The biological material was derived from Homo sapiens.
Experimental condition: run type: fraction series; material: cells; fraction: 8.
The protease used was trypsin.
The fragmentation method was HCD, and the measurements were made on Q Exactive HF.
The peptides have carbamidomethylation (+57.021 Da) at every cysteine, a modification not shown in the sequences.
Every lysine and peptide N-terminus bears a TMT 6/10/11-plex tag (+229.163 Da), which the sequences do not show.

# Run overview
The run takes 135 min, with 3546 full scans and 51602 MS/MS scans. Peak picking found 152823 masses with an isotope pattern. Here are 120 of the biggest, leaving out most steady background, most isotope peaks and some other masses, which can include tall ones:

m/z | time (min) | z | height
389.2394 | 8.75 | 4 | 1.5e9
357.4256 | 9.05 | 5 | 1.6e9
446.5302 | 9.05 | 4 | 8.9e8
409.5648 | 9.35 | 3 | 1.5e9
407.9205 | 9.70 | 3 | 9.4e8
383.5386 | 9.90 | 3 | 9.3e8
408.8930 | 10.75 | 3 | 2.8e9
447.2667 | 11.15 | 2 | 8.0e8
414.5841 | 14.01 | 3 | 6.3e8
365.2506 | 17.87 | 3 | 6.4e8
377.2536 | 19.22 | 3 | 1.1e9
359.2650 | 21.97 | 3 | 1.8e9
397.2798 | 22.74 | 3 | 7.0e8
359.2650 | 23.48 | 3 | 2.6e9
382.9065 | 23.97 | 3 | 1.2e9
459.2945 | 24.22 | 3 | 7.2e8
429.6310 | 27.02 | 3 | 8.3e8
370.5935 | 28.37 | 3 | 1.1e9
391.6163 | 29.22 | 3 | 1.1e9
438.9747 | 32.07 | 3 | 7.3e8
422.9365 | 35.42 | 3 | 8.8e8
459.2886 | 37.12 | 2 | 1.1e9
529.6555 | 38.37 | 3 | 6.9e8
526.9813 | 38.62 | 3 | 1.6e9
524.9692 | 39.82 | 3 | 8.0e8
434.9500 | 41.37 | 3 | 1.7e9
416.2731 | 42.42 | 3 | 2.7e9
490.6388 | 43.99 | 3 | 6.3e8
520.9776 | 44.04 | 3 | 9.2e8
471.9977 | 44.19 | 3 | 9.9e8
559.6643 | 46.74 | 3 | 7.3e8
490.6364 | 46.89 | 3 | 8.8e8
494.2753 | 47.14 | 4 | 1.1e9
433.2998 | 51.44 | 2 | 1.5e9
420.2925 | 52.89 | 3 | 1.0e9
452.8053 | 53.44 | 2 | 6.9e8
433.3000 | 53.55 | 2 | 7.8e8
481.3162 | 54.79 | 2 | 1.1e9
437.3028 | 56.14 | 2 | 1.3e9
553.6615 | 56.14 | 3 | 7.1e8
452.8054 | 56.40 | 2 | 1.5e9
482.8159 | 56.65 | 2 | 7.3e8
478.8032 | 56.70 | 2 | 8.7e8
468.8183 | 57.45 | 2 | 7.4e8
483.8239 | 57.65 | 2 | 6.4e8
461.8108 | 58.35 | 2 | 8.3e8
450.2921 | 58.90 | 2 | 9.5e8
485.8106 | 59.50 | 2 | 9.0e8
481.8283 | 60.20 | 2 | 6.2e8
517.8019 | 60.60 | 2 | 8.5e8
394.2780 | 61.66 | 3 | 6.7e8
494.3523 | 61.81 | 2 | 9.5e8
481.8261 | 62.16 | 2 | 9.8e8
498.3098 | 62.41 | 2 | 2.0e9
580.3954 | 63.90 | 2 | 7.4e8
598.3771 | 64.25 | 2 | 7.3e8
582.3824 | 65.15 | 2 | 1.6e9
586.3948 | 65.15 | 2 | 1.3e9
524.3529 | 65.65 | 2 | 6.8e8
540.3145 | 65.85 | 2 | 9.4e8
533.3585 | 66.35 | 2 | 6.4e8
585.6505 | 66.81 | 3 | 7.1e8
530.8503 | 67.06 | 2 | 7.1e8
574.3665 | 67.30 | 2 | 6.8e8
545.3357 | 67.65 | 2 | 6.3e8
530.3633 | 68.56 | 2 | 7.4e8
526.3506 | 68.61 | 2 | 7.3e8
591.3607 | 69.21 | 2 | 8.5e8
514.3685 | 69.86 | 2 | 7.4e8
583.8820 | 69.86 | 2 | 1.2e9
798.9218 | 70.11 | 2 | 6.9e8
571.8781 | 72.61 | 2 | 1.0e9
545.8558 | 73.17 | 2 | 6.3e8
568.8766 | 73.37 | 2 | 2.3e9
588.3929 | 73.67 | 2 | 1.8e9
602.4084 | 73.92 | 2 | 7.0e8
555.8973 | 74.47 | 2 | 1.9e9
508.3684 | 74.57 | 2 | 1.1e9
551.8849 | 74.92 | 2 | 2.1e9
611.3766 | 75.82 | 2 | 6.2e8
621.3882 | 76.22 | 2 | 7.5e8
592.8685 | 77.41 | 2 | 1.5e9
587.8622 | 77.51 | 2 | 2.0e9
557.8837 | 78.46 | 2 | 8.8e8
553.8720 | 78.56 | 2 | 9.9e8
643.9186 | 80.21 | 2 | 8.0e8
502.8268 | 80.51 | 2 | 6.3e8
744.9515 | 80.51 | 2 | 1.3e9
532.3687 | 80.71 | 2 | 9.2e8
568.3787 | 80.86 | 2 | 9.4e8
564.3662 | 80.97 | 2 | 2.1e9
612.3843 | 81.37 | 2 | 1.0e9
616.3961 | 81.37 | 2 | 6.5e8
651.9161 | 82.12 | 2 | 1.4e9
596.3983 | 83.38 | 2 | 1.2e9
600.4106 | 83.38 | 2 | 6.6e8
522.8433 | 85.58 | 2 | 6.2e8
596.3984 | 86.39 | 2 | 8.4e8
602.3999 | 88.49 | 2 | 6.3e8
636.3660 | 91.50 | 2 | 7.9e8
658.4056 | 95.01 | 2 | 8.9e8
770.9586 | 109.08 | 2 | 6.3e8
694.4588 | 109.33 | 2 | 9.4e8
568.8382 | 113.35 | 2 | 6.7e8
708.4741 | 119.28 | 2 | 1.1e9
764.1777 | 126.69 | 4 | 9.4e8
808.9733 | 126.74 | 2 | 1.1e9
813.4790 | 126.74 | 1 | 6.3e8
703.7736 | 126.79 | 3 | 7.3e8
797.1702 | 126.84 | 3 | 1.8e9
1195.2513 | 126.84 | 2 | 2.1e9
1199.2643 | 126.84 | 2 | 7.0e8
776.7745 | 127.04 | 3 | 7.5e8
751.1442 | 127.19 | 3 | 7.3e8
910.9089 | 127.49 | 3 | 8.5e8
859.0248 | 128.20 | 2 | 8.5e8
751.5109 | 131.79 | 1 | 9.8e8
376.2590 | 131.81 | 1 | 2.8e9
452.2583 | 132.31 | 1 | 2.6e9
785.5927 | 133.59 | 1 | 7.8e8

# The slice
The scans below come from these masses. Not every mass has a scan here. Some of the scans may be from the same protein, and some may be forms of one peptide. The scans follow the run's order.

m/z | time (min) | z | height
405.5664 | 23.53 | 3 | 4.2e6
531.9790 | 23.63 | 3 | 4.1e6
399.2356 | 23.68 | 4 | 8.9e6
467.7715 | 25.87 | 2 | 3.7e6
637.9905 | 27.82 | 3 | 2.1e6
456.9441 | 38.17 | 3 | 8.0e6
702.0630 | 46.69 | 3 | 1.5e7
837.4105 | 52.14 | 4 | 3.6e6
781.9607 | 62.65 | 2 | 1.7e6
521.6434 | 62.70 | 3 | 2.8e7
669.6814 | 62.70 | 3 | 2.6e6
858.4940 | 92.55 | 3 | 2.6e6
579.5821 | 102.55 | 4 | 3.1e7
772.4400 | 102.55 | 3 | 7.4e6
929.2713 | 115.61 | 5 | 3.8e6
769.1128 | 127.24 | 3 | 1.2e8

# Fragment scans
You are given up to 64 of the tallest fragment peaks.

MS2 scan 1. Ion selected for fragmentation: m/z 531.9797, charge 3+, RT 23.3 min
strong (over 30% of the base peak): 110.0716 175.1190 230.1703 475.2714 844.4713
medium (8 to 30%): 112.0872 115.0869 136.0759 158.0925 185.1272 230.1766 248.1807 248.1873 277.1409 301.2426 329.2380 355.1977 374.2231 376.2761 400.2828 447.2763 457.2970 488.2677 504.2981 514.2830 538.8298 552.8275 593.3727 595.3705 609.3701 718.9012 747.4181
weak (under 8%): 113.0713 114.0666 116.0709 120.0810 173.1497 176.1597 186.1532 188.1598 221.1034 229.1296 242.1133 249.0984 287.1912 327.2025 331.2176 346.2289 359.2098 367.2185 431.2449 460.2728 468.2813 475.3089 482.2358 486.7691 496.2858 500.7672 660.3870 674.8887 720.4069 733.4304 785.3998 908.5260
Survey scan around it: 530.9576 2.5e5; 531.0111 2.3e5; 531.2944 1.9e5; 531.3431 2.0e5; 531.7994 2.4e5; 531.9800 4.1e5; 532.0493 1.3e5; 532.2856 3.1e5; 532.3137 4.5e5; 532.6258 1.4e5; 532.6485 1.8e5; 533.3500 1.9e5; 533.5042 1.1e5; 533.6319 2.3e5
Rank 1: VQHRPSGLIMAR, 0.99
What each peak is:
175.12  y1
660.39  y6
747.42  y7
844.47  y8
329.24  b1
457.30  b2
496.29  b7 2+
552.83  b8 2+
609.37  b9 2+
674.89  b10 2+
158.09  y1-NH3
229.13  y2-NH3
733.43  b4-NH3
367.22  b4-NH3 2+
301.24  a1
242.11  internal PSG
355.20  internal PSGL
468.28  internal PSGLI
110.07  H immonium
112.09  R-NH3 immonium
230.17  whole tag

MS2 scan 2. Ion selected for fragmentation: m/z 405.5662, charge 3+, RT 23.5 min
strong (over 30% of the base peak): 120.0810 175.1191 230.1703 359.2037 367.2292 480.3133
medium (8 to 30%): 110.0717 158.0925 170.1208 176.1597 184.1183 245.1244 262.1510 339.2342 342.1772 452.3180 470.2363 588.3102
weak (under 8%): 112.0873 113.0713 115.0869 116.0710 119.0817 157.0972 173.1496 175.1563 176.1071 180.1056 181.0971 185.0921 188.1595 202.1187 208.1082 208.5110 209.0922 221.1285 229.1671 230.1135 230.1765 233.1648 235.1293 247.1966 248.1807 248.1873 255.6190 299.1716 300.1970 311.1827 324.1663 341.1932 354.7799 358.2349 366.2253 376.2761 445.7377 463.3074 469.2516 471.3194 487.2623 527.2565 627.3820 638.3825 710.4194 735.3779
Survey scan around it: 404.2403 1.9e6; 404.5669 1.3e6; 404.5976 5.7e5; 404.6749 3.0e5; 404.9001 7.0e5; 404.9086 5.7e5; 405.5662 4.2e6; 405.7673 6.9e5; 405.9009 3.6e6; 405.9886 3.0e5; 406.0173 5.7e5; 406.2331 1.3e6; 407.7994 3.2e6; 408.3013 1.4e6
Rank 1: HLFTQPSR, 0.99
What each peak is:
175.12  y1
262.15  y2
359.20  y3
180.11  y3 2+
487.26  y4
588.31  y5
735.38  y6
367.23  b1
184.12  b1 2+
480.31  b2
627.38  b3
158.09  y1-NH3
245.12  y2-NH3
341.19  y3-H2O
342.18  y3-NH3
469.25  y4-H2O
470.24  y4-NH3
235.13  y4-H2O 2+
710.42  b4-H2O
339.23  a1
452.32  a2
157.10  internal PS-CO
185.09  internal PS
202.12  internal TQ-CO
230.11  internal TQ
110.07  H immonium
112.09  R-NH3 immonium
120.08  F immonium
230.17  whole tag

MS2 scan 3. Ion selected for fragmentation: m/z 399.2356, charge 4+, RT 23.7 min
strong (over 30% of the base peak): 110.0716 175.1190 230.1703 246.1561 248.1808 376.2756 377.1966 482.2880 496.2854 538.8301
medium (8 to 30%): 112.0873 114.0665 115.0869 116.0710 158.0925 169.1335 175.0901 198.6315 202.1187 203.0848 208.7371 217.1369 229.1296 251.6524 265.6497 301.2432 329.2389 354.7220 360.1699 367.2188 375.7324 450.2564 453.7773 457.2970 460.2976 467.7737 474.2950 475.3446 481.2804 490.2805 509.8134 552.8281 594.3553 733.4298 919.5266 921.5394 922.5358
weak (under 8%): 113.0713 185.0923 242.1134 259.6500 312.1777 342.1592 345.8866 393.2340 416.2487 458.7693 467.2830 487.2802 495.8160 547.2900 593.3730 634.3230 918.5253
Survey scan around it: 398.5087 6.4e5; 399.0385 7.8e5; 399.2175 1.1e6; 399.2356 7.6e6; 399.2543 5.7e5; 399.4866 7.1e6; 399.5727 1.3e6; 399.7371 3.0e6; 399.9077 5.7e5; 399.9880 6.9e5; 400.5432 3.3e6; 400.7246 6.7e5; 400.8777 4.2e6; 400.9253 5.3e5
Same neutral mass as scan 1, in a different charge state and at about the same time. Recurring here: scan 1's b1, b2, b7 2+, b8 2+ and y1.
Rank 1: VQHRPSGLIMAR, 0.99
What each peak is:
175.12  y1
246.16  y2
377.20  y3
490.28  y4
329.24  b1
457.30  b2
594.36  b3
375.73  b4 2+
467.77  b6 2+
496.29  b7 2+
552.83  b8 2+
158.09  y1-NH3
229.13  y2-NH3
360.17  y3-NH3
733.43  b4-NH3
367.22  b4-NH3 2+
458.77  b6-H2O 2+
487.28  b7-H2O 2+
301.24  a1
175.09  internal MA-CO
185.09  internal PS
203.08  internal MA
242.11  internal PSG
110.07  H immonium
112.09  R-NH3 immonium
230.17  whole tag

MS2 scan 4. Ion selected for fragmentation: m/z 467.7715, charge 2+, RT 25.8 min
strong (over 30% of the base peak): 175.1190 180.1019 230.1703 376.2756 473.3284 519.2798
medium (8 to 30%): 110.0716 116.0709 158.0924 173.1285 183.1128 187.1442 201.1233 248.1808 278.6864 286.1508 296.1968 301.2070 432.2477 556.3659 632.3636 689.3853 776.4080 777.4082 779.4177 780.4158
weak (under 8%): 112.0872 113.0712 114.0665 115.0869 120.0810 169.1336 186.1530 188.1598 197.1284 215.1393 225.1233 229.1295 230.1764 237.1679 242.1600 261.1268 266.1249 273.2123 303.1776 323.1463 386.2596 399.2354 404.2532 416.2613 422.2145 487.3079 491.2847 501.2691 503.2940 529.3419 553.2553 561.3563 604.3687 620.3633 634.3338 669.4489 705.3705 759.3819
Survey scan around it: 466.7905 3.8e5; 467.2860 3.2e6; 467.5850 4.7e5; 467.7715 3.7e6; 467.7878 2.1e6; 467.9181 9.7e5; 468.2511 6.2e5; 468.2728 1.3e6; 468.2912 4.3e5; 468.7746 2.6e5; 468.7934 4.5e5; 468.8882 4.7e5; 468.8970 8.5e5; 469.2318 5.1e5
Rank 1: AMSIGAR, 0.99
What each peak is:
175.12  y1
303.18  y3
416.26  y4
503.29  y5
634.33  y6
301.21  b1
432.25  b2
519.28  b3
632.36  b4
689.39  b5
158.09  y1-NH3
229.13  y2-NH3
286.15  y3-NH3
399.24  y4-NH3
501.27  b3-H2O
273.21  a1
404.25  a2
491.28  a3
604.37  a4
112.09  R-NH3 immonium
230.17  whole tag

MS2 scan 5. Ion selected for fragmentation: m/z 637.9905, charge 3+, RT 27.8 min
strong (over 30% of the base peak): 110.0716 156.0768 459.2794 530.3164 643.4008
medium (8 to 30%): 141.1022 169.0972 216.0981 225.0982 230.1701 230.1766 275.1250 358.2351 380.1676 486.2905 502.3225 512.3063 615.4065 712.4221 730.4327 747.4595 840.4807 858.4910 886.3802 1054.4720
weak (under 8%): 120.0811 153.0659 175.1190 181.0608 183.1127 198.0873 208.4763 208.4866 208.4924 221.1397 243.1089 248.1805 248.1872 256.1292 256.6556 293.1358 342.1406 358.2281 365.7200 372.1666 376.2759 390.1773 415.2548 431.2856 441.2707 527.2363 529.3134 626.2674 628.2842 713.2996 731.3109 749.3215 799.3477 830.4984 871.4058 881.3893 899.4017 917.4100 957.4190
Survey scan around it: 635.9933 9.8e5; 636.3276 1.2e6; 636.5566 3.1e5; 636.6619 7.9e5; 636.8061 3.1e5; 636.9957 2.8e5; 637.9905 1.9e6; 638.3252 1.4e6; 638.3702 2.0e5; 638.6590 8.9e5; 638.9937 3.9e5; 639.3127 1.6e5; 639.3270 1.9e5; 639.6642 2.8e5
Rank 1: QTAISQPASGNTFSHH, 0.99
What each peak is:
156.08  y1
293.14  y2
380.17  y3
527.24  y4
628.28  y5
799.35  y7
886.38  y8
957.42  y9
1054.47  y10
358.23  b1
459.28  b2
530.32  b3
643.40  b4
730.43  b5
858.49  b6
275.13  y2-H2O
441.27  b2-H2O
512.31  b3-H2O
712.42  b5-H2O
840.48  b6-H2O
431.29  a2
502.32  a3
615.41  a4
830.50  a6
141.10  internal PA-CO
169.10  internal PA
198.09  internal SQ-H2O
216.10  internal SQ
225.10  internal SH
256.13  internal PAS
372.17  internal FSH
110.07  H immonium
120.08  F immonium
230.17  whole tag

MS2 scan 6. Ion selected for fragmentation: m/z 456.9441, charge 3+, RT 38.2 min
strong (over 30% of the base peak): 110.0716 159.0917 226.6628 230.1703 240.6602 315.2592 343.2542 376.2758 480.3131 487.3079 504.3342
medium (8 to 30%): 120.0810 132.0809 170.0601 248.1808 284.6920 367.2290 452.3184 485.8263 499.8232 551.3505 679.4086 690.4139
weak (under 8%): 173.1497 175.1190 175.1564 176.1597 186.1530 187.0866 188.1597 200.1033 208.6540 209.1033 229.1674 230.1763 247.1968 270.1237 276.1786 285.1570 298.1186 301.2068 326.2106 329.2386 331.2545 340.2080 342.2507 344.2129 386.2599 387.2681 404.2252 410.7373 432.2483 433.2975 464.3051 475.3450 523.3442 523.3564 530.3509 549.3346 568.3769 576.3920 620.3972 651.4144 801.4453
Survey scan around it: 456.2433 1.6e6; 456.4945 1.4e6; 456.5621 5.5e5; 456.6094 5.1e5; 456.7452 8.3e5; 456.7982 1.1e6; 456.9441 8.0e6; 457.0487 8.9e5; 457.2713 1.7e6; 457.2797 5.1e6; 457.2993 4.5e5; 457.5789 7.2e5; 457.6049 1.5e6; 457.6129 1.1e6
Rank 1: IHAQWQK, 0.99
What each peak is:
376.28  y1
504.33  y2
690.41  y3
343.25  b1
480.31  b2
240.66  b2 2+
551.35  b3
276.18  b3 2+
679.41  b4
340.21  b4 2+
487.31  y2-NH3
801.45  y4-NH3
315.26  a1
452.32  a2
523.36  a3
651.41  a4
200.10  internal AQ
209.10  internal HA
110.07  H immonium
159.09  W immonium
230.17  whole tag

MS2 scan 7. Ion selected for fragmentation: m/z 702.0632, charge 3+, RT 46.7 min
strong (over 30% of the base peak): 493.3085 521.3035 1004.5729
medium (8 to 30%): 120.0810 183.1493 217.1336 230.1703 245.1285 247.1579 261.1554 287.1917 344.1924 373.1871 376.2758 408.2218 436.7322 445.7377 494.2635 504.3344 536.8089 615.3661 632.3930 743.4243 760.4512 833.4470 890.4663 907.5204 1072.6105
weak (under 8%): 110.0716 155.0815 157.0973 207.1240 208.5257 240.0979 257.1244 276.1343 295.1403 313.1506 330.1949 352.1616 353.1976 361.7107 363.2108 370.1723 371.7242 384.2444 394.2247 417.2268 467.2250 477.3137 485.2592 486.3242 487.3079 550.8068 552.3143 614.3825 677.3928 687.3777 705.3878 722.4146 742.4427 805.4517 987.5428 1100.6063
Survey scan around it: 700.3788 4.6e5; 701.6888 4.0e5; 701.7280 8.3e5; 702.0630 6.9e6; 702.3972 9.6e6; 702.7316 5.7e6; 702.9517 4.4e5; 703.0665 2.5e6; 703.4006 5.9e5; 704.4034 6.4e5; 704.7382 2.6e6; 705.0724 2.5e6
Rank 1: GPHPSQGPIPFQQQK, 0.99
What each peak is:
376.28  y1
504.33  y2
632.39  y3
760.45  y4
907.52  y5
1004.57  y6
287.19  b1
384.24  b2
521.30  b3
261.16  b3 2+
705.39  b5
353.20  b5 2+
833.45  b6
417.23  b6 2+
890.47  b7
445.74  b7 2+
494.26  b8 2+
1100.61  b9
550.81  b9 2+
486.32  y2-H2O
487.31  y2-NH3
614.38  y3-H2O
615.37  y3-NH3
742.44  y4-H2O
743.42  y4-NH3
987.54  y6-NH3
687.38  b5-H2O
344.19  b5-H2O 2+
408.22  b6-H2O 2+
436.73  b7-H2O 2+
485.26  b8-H2O 2+
493.31  a3
677.39  a5
805.45  a6
1072.61  a9
155.08  internal GP
217.13  internal PF-CO
245.13  internal PF
257.12  internal QQ
276.13  internal FQ
295.14  internal PSQ-H2O
313.15  internal PSQ
370.17  internal PSQG
373.19  internal PFQ
467.23  internal PSQGP
110.07  H immonium
120.08  F immonium
230.17  whole tag

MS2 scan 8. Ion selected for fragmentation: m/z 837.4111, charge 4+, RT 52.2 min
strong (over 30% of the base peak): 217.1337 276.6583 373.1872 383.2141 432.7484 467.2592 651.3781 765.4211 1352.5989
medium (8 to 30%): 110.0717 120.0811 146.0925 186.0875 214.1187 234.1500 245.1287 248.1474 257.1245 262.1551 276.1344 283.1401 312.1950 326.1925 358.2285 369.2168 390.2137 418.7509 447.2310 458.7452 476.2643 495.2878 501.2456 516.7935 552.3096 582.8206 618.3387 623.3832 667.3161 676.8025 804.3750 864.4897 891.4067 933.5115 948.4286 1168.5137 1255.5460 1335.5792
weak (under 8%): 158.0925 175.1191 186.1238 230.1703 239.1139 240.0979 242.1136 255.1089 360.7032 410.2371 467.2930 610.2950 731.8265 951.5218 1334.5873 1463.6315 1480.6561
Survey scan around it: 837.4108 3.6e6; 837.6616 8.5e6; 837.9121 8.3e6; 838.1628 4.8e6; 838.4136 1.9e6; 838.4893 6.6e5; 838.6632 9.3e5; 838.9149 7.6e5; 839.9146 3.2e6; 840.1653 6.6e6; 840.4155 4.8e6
Rank 1: QHGVNVSVNASATPFQQPSGYGSHGYNTGR, 0.99
What each peak is:
175.12  y1
447.23  y4
610.30  y5
667.32  y6
804.38  y7
891.41  y8
948.43  y9
1168.51  y11
1255.55  y12
1352.60  y13
676.80  y13 2+
1480.66  y14
358.23  b1
495.29  b2
248.15  b2 2+
552.31  b3
276.66  b3 2+
651.38  b4
326.19  b4 2+
765.42  b5
383.21  b5 2+
864.49  b6
432.75  b6 2+
951.52  b7
476.26  b7 2+
582.82  b9 2+
618.34  b10 2+
158.09  y1-NH3
1334.59  y13-H2O
1335.58  y13-NH3
1463.63  y14-NH3
731.83  y14-H2O 2+
933.51  b7-H2O
467.26  b7-H2O 2+
516.79  b8-H2O 2+
467.29  a2
623.38  a4
186.09  internal NA
186.12  internal VN-CO
214.12  internal VN
217.13  internal PF-CO
242.11  internal PSG
245.13  internal PF
257.12  internal QQ
276.13  internal FQ
373.19  internal PFQ
501.25  internal PFQQ
110.07  H immonium
120.08  F immonium
230.17  whole tag

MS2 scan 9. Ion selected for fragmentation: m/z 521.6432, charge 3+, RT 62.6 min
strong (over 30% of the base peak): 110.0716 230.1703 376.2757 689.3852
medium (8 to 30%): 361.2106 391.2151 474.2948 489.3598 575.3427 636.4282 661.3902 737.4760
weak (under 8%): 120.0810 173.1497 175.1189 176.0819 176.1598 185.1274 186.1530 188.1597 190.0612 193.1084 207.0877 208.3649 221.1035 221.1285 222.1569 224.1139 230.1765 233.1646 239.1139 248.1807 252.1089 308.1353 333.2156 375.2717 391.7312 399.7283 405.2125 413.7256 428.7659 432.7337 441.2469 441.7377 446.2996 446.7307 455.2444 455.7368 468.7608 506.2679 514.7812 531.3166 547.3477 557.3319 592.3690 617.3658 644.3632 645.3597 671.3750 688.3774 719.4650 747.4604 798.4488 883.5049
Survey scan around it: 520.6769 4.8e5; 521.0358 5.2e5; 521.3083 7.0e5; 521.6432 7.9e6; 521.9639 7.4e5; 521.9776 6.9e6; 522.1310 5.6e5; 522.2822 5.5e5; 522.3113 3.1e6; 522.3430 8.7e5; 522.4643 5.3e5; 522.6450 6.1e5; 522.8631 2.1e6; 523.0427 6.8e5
Rank 1: MLTNHTFIK, 0.99
What each peak is:
376.28  y1
489.36  y2
636.43  y3
737.48  y4
361.21  b1
474.29  b2
575.34  b3
689.39  b4
413.73  b5 2+
719.47  y4-H2O
428.77  y5-H2O 2+
557.33  b3-H2O
671.38  b4-H2O
405.21  b5-NH3 2+
455.24  b6-H2O 2+
455.74  b6-NH3 2+
333.22  a1
446.30  a2
547.35  a3
661.39  a4
221.10  internal HT-H2O
224.11  internal NH-CO
239.11  internal HT
252.11  internal NH
110.07  H immonium
120.08  F immonium
230.17  whole tag

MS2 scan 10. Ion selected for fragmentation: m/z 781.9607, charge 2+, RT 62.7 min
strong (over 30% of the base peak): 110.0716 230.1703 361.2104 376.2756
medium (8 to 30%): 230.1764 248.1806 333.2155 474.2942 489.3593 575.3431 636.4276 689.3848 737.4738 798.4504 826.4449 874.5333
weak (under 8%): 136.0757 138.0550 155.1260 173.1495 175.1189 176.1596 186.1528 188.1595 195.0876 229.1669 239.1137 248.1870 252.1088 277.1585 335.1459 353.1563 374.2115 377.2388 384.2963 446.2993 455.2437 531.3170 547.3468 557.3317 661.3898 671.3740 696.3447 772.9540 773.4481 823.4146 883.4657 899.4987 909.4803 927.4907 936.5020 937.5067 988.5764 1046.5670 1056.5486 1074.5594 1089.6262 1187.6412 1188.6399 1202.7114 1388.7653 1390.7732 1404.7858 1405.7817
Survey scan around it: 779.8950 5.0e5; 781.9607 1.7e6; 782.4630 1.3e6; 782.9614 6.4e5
Same neutral mass as scan 9, at another charge and at about the same time. Shared peaks include scan 9's b1, b2, b3, b4, y1, y2, y3 and y4.
Rank 1: MLTNHTFIK, 0.99
What each peak is:
376.28  y1
489.36  y2
636.43  y3
737.47  y4
874.53  y5
988.58  y6
1089.63  y7
1202.71  y8
361.21  b1
474.29  b2
575.34  b3
689.38  b4
826.44  b5
927.49  b6
1074.56  b7
1187.64  b8
557.33  b3-H2O
671.37  b4-H2O
909.48  b6-H2O
455.24  b6-H2O 2+
1056.55  b7-H2O
333.22  a1
446.30  a2
547.35  a3
661.39  a4
798.45  a5
899.50  a6
1046.57  a7
772.95  prec-H2O 2+
773.45  prec-NH3 2+
239.11  internal HT
252.11  internal NH
335.15  internal TNH-H2O
353.16  internal TNH
110.07  H immonium
230.17  whole tag
1188.64  b8 13C

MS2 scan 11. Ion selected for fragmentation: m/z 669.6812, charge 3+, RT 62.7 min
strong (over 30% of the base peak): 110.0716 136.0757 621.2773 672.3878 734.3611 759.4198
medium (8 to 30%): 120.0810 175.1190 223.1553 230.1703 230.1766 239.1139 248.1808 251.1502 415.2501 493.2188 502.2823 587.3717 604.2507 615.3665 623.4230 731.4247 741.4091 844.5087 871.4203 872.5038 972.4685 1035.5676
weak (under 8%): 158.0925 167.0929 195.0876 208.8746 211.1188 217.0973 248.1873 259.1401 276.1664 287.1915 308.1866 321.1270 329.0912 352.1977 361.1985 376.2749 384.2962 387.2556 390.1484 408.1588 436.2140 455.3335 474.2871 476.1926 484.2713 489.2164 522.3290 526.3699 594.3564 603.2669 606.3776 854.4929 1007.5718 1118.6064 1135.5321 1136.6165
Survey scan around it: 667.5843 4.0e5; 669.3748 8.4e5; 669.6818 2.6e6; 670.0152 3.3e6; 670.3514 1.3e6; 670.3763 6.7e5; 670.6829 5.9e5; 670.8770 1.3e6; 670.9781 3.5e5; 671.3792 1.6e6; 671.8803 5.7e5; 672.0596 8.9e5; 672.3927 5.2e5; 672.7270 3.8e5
Rank 1: GQSLGSLYTHLQGCTR, 0.99
What each peak is:
175.12  y1
276.17  y2
493.22  y4
621.28  y5
734.36  y6
871.42  y7
436.21  y7 2+
972.47  y8
1135.53  y9
287.19  b1
415.25  b2
502.28  b3
615.37  b4
672.39  b5
759.42  b6
872.50  b7
1035.57  b8
1136.62  b9
158.09  y1-NH3
259.14  y2-NH3
476.19  y4-NH3
603.27  y5-H2O
604.25  y5-NH3
484.27  b3-H2O
741.41  b6-H2O
854.49  b7-H2O
1118.61  b9-H2O
387.26  a2
474.29  a3
587.37  a4
731.42  a6
844.51  a7
1007.57  a8
211.12  internal TH-CO
223.16  internal HL-CO
239.11  internal TH
251.15  internal HL
352.20  internal THL
110.07  H immonium
136.08  Y immonium
230.17  whole tag

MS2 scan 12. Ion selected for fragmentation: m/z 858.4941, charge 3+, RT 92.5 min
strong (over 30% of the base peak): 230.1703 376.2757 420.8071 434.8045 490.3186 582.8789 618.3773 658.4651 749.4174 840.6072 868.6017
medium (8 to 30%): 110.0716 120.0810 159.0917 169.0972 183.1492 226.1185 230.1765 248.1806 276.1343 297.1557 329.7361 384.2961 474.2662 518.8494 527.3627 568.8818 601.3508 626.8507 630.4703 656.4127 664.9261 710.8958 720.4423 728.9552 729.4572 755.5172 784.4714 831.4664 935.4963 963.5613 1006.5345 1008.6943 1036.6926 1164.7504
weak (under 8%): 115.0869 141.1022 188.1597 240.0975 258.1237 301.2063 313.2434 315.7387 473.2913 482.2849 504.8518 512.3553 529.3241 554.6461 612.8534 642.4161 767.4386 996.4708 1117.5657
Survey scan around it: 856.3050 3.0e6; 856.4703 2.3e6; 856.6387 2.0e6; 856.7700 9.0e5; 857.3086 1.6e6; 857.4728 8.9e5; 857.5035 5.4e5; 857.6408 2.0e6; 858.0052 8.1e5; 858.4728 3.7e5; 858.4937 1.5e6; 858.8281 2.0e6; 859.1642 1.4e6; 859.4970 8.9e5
Rank 1: AKPIPAQFQQAWMQNK, 0.99
What each peak is:
376.28  y1
490.32  y2
618.38  y3
749.42  y4
935.50  y5
1006.53  y6
301.21  b1
658.47  b2
329.74  b2 2+
755.52  b3
868.60  b4
434.80  b4 2+
1036.69  b6
518.85  b6 2+
1164.75  b7
582.88  b7 2+
656.41  b8 2+
720.44  b9 2+
784.47  b10 2+
473.29  y2-NH3
601.35  y3-NH3
1117.57  y7-NH3
630.47  a2
840.61  a4
1008.69  a6
141.10  internal PA-CO
169.10  internal PA
258.12  internal AW
276.13  internal QF
297.16  internal PAQ
120.08  F immonium
159.09  W immonium
230.17  whole tag

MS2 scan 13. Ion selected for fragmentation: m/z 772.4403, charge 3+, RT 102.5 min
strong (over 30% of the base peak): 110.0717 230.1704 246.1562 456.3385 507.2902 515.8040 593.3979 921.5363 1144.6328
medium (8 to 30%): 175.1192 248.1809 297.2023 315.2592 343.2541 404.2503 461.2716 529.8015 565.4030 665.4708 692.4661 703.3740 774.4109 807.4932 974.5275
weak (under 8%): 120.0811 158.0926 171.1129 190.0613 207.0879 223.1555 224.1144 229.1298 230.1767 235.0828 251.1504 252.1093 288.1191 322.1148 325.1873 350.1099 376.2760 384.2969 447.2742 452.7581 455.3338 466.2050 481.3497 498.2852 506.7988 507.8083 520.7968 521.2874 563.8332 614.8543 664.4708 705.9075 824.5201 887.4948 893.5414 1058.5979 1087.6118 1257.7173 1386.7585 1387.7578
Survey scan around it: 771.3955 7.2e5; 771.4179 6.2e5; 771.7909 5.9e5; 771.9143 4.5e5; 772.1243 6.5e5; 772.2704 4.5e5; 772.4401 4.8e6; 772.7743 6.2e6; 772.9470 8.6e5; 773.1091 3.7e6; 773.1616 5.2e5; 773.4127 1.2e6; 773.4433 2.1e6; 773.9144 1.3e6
Rank 1: ILHVDNHIGISIAGLTADAR, 0.99
What each peak is:
175.12  y1
246.16  y2
703.37  y7
774.41  y8
887.49  y9
974.53  y10
1087.61  y11
1144.63  y12
1257.72  y13
343.25  b1
456.34  b2
593.40  b3
297.20  b3 2+
692.47  b4
807.49  b5
404.25  b5 2+
921.54  b6
461.27  b6 2+
1058.60  b7
529.80  b7 2+
614.85  b9 2+
158.09  y1-NH3
229.13  y2-NH3
452.76  b6-NH3 2+
520.80  b7-H2O 2+
521.29  b7-NH3 2+
705.91  b11-H2O 2+
315.26  a1
565.40  a3
664.47  a4
893.54  a6
171.11  internal IG
223.16  internal LH-CO
224.11  internal NH-CO
251.15  internal LH
252.11  internal NH
288.12  internal TAD
466.21  internal HVDN
110.07  H immonium
230.17  whole tag

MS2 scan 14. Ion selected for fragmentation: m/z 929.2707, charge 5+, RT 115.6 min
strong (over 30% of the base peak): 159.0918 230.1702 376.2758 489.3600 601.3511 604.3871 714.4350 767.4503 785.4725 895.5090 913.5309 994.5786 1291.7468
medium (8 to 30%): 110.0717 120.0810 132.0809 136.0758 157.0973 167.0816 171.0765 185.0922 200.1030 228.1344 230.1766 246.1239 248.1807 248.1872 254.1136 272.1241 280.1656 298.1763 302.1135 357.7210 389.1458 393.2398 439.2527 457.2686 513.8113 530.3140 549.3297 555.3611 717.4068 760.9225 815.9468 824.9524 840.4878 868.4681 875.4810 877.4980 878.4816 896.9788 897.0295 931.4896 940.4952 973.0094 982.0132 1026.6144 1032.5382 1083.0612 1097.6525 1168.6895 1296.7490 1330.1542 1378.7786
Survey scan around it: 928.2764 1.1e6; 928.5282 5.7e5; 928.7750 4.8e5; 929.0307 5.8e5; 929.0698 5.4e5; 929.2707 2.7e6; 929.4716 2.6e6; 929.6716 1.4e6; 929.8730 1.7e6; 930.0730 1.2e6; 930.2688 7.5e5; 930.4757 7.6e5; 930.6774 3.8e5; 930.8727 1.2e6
Rank 1: TAQALAQLAAQHSQSGSTTTSSWDMGSTTQSPSLVQYDLK selected as M+1, 0.99
What each peak is:
376.28  y1
489.36  y2
604.39  y3
767.45  y4
895.51  y5
994.58  y6
1291.75  y9
1378.78  y10
530.31  b3
601.35  b4
714.44  b5
785.47  b6
913.53  b7
1026.61  b8
1097.65  b9
1168.69  b10
1296.75  b11
717.41  b12 2+
760.92  b13 2+
824.95  b14 2+
868.47  b15 2+
896.98  b16 2+
940.50  b17 2+
877.50  y5-H2O
878.48  y5-NH3
439.25  y5-H2O 2+
815.95  b14-H2O 2+
931.49  b17-H2O 2+
982.01  b18-H2O 2+
1032.54  b19-H2O 2+
1083.06  b20-H2O 2+
157.10  internal SP-CO
167.08  internal SP-H2O
185.09  internal SP
200.10  internal AQ
228.13  internal VQ
254.11  internal SPS-H2O
272.12  internal SPS
280.17  internal PSL-H2O
298.18  internal PSL
302.11  internal WD
389.15  internal SWD
110.07  H immonium
136.08  Y immonium
159.09  W immonium
230.17  whole tag

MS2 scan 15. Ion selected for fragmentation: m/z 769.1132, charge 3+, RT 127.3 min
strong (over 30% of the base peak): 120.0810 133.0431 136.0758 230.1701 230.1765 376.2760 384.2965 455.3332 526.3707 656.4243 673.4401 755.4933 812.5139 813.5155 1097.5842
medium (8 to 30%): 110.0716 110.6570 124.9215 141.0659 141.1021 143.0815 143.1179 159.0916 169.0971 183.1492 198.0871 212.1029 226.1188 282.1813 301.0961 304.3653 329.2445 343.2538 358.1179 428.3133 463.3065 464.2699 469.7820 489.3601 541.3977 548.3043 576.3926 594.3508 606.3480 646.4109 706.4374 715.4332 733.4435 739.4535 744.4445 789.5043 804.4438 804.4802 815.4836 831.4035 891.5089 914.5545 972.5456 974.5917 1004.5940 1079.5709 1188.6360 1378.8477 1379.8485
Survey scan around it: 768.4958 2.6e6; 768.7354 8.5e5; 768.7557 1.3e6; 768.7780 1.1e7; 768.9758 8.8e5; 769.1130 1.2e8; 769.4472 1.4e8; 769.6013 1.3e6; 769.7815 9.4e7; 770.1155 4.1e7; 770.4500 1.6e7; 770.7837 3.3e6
Rank 1: IGVFSYGSGLAATLYSLK, 0.90
What each peak is:
376.28  y1
489.36  y2
576.39  y3
739.45  y4
343.25  b1
646.41  b4
733.44  b5
1097.58  b9
715.43  b5-H2O
1079.57  b9-H2O
120.08  F immonium
136.08  Y immonium
230.17  whole tag

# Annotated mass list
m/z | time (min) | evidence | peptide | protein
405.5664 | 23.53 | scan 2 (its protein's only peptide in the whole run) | HLFTQPSR | TMEM135 (rests on one peptide)
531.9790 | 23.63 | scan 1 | VQHRPSGLIMAR | MAP2K2
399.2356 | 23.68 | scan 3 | VQHRPSGLIMAR | MAP2K2
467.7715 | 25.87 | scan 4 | AMSIGAR | PSMA1
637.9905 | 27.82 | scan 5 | QTAISQPASGNTFSHH | UBAP2L (or a close relative)
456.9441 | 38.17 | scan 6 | IHAQWQK | HMGCS1
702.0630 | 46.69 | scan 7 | GPHPSQGPIPFQQQK | WDR33
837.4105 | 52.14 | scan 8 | QHGVNVSVNASATPFQQPSGYGSHGYNTGR | UBAP2L
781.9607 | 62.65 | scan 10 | MLTNHTFIK | MAP2K2
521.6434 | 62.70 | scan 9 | MLTNHTFIK | MAP2K2
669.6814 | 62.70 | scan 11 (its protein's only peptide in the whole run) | GQSLGSLYTHLQGCTR | EVPL (rests on one peptide)
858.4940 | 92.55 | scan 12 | AKPIPAQFQQAWMQNK | WDR33
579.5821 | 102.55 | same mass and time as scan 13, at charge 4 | ILHVDNHIGISIAGLTADAR | PSMA1
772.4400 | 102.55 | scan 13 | ILHVDNHIGISIAGLTADAR | PSMA1
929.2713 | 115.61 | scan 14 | TAQALAQLAAQHSQSGSTTTSSWDMGSTTQSPSLVQYDLK selected as M+1 | UBAP2L (or a close relative)
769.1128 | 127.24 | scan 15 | IGVFSYGSGLAATLYSLK | HMGCS1

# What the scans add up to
- Scans 1, 3, 9 and 10: 2 peptides of Dual specificity mitogen-activated protein kinase kinase 2 (MAP2K2, P36507). These scans cover residues 89-100 and 362-370 of its 400 residues.
- Scans 4 and 13: 2 peptides of Proteasome subunit alpha type-1 (PSMA1, P25786). These scans cover residues 63-82 and 158-164 of its 263 residues.
- Scans 5, 8 and 14: 3 peptides of Isoform 2 of Ubiquitin-associated protein 2-like (UBAP2L, Q14157-1). These scans cover residues 321-336, 368-407 and 940-969 of its 983 residues. 2 of the peptides could also come from a close relative.
- Scans 6 and 15: 2 peptides of Hydroxymethylglutaryl-CoA synthase, cytoplasmic (HMGCS1, Q01581). These scans cover residues 240-246 and 370-387 of its 520 residues.
- Scans 7 and 12: 2 peptides of pre-mRNA 3' end processing protein WDR33 (WDR33, Q9C0J8). These scans cover residues 497-512 and 892-906 of its 1336 residues.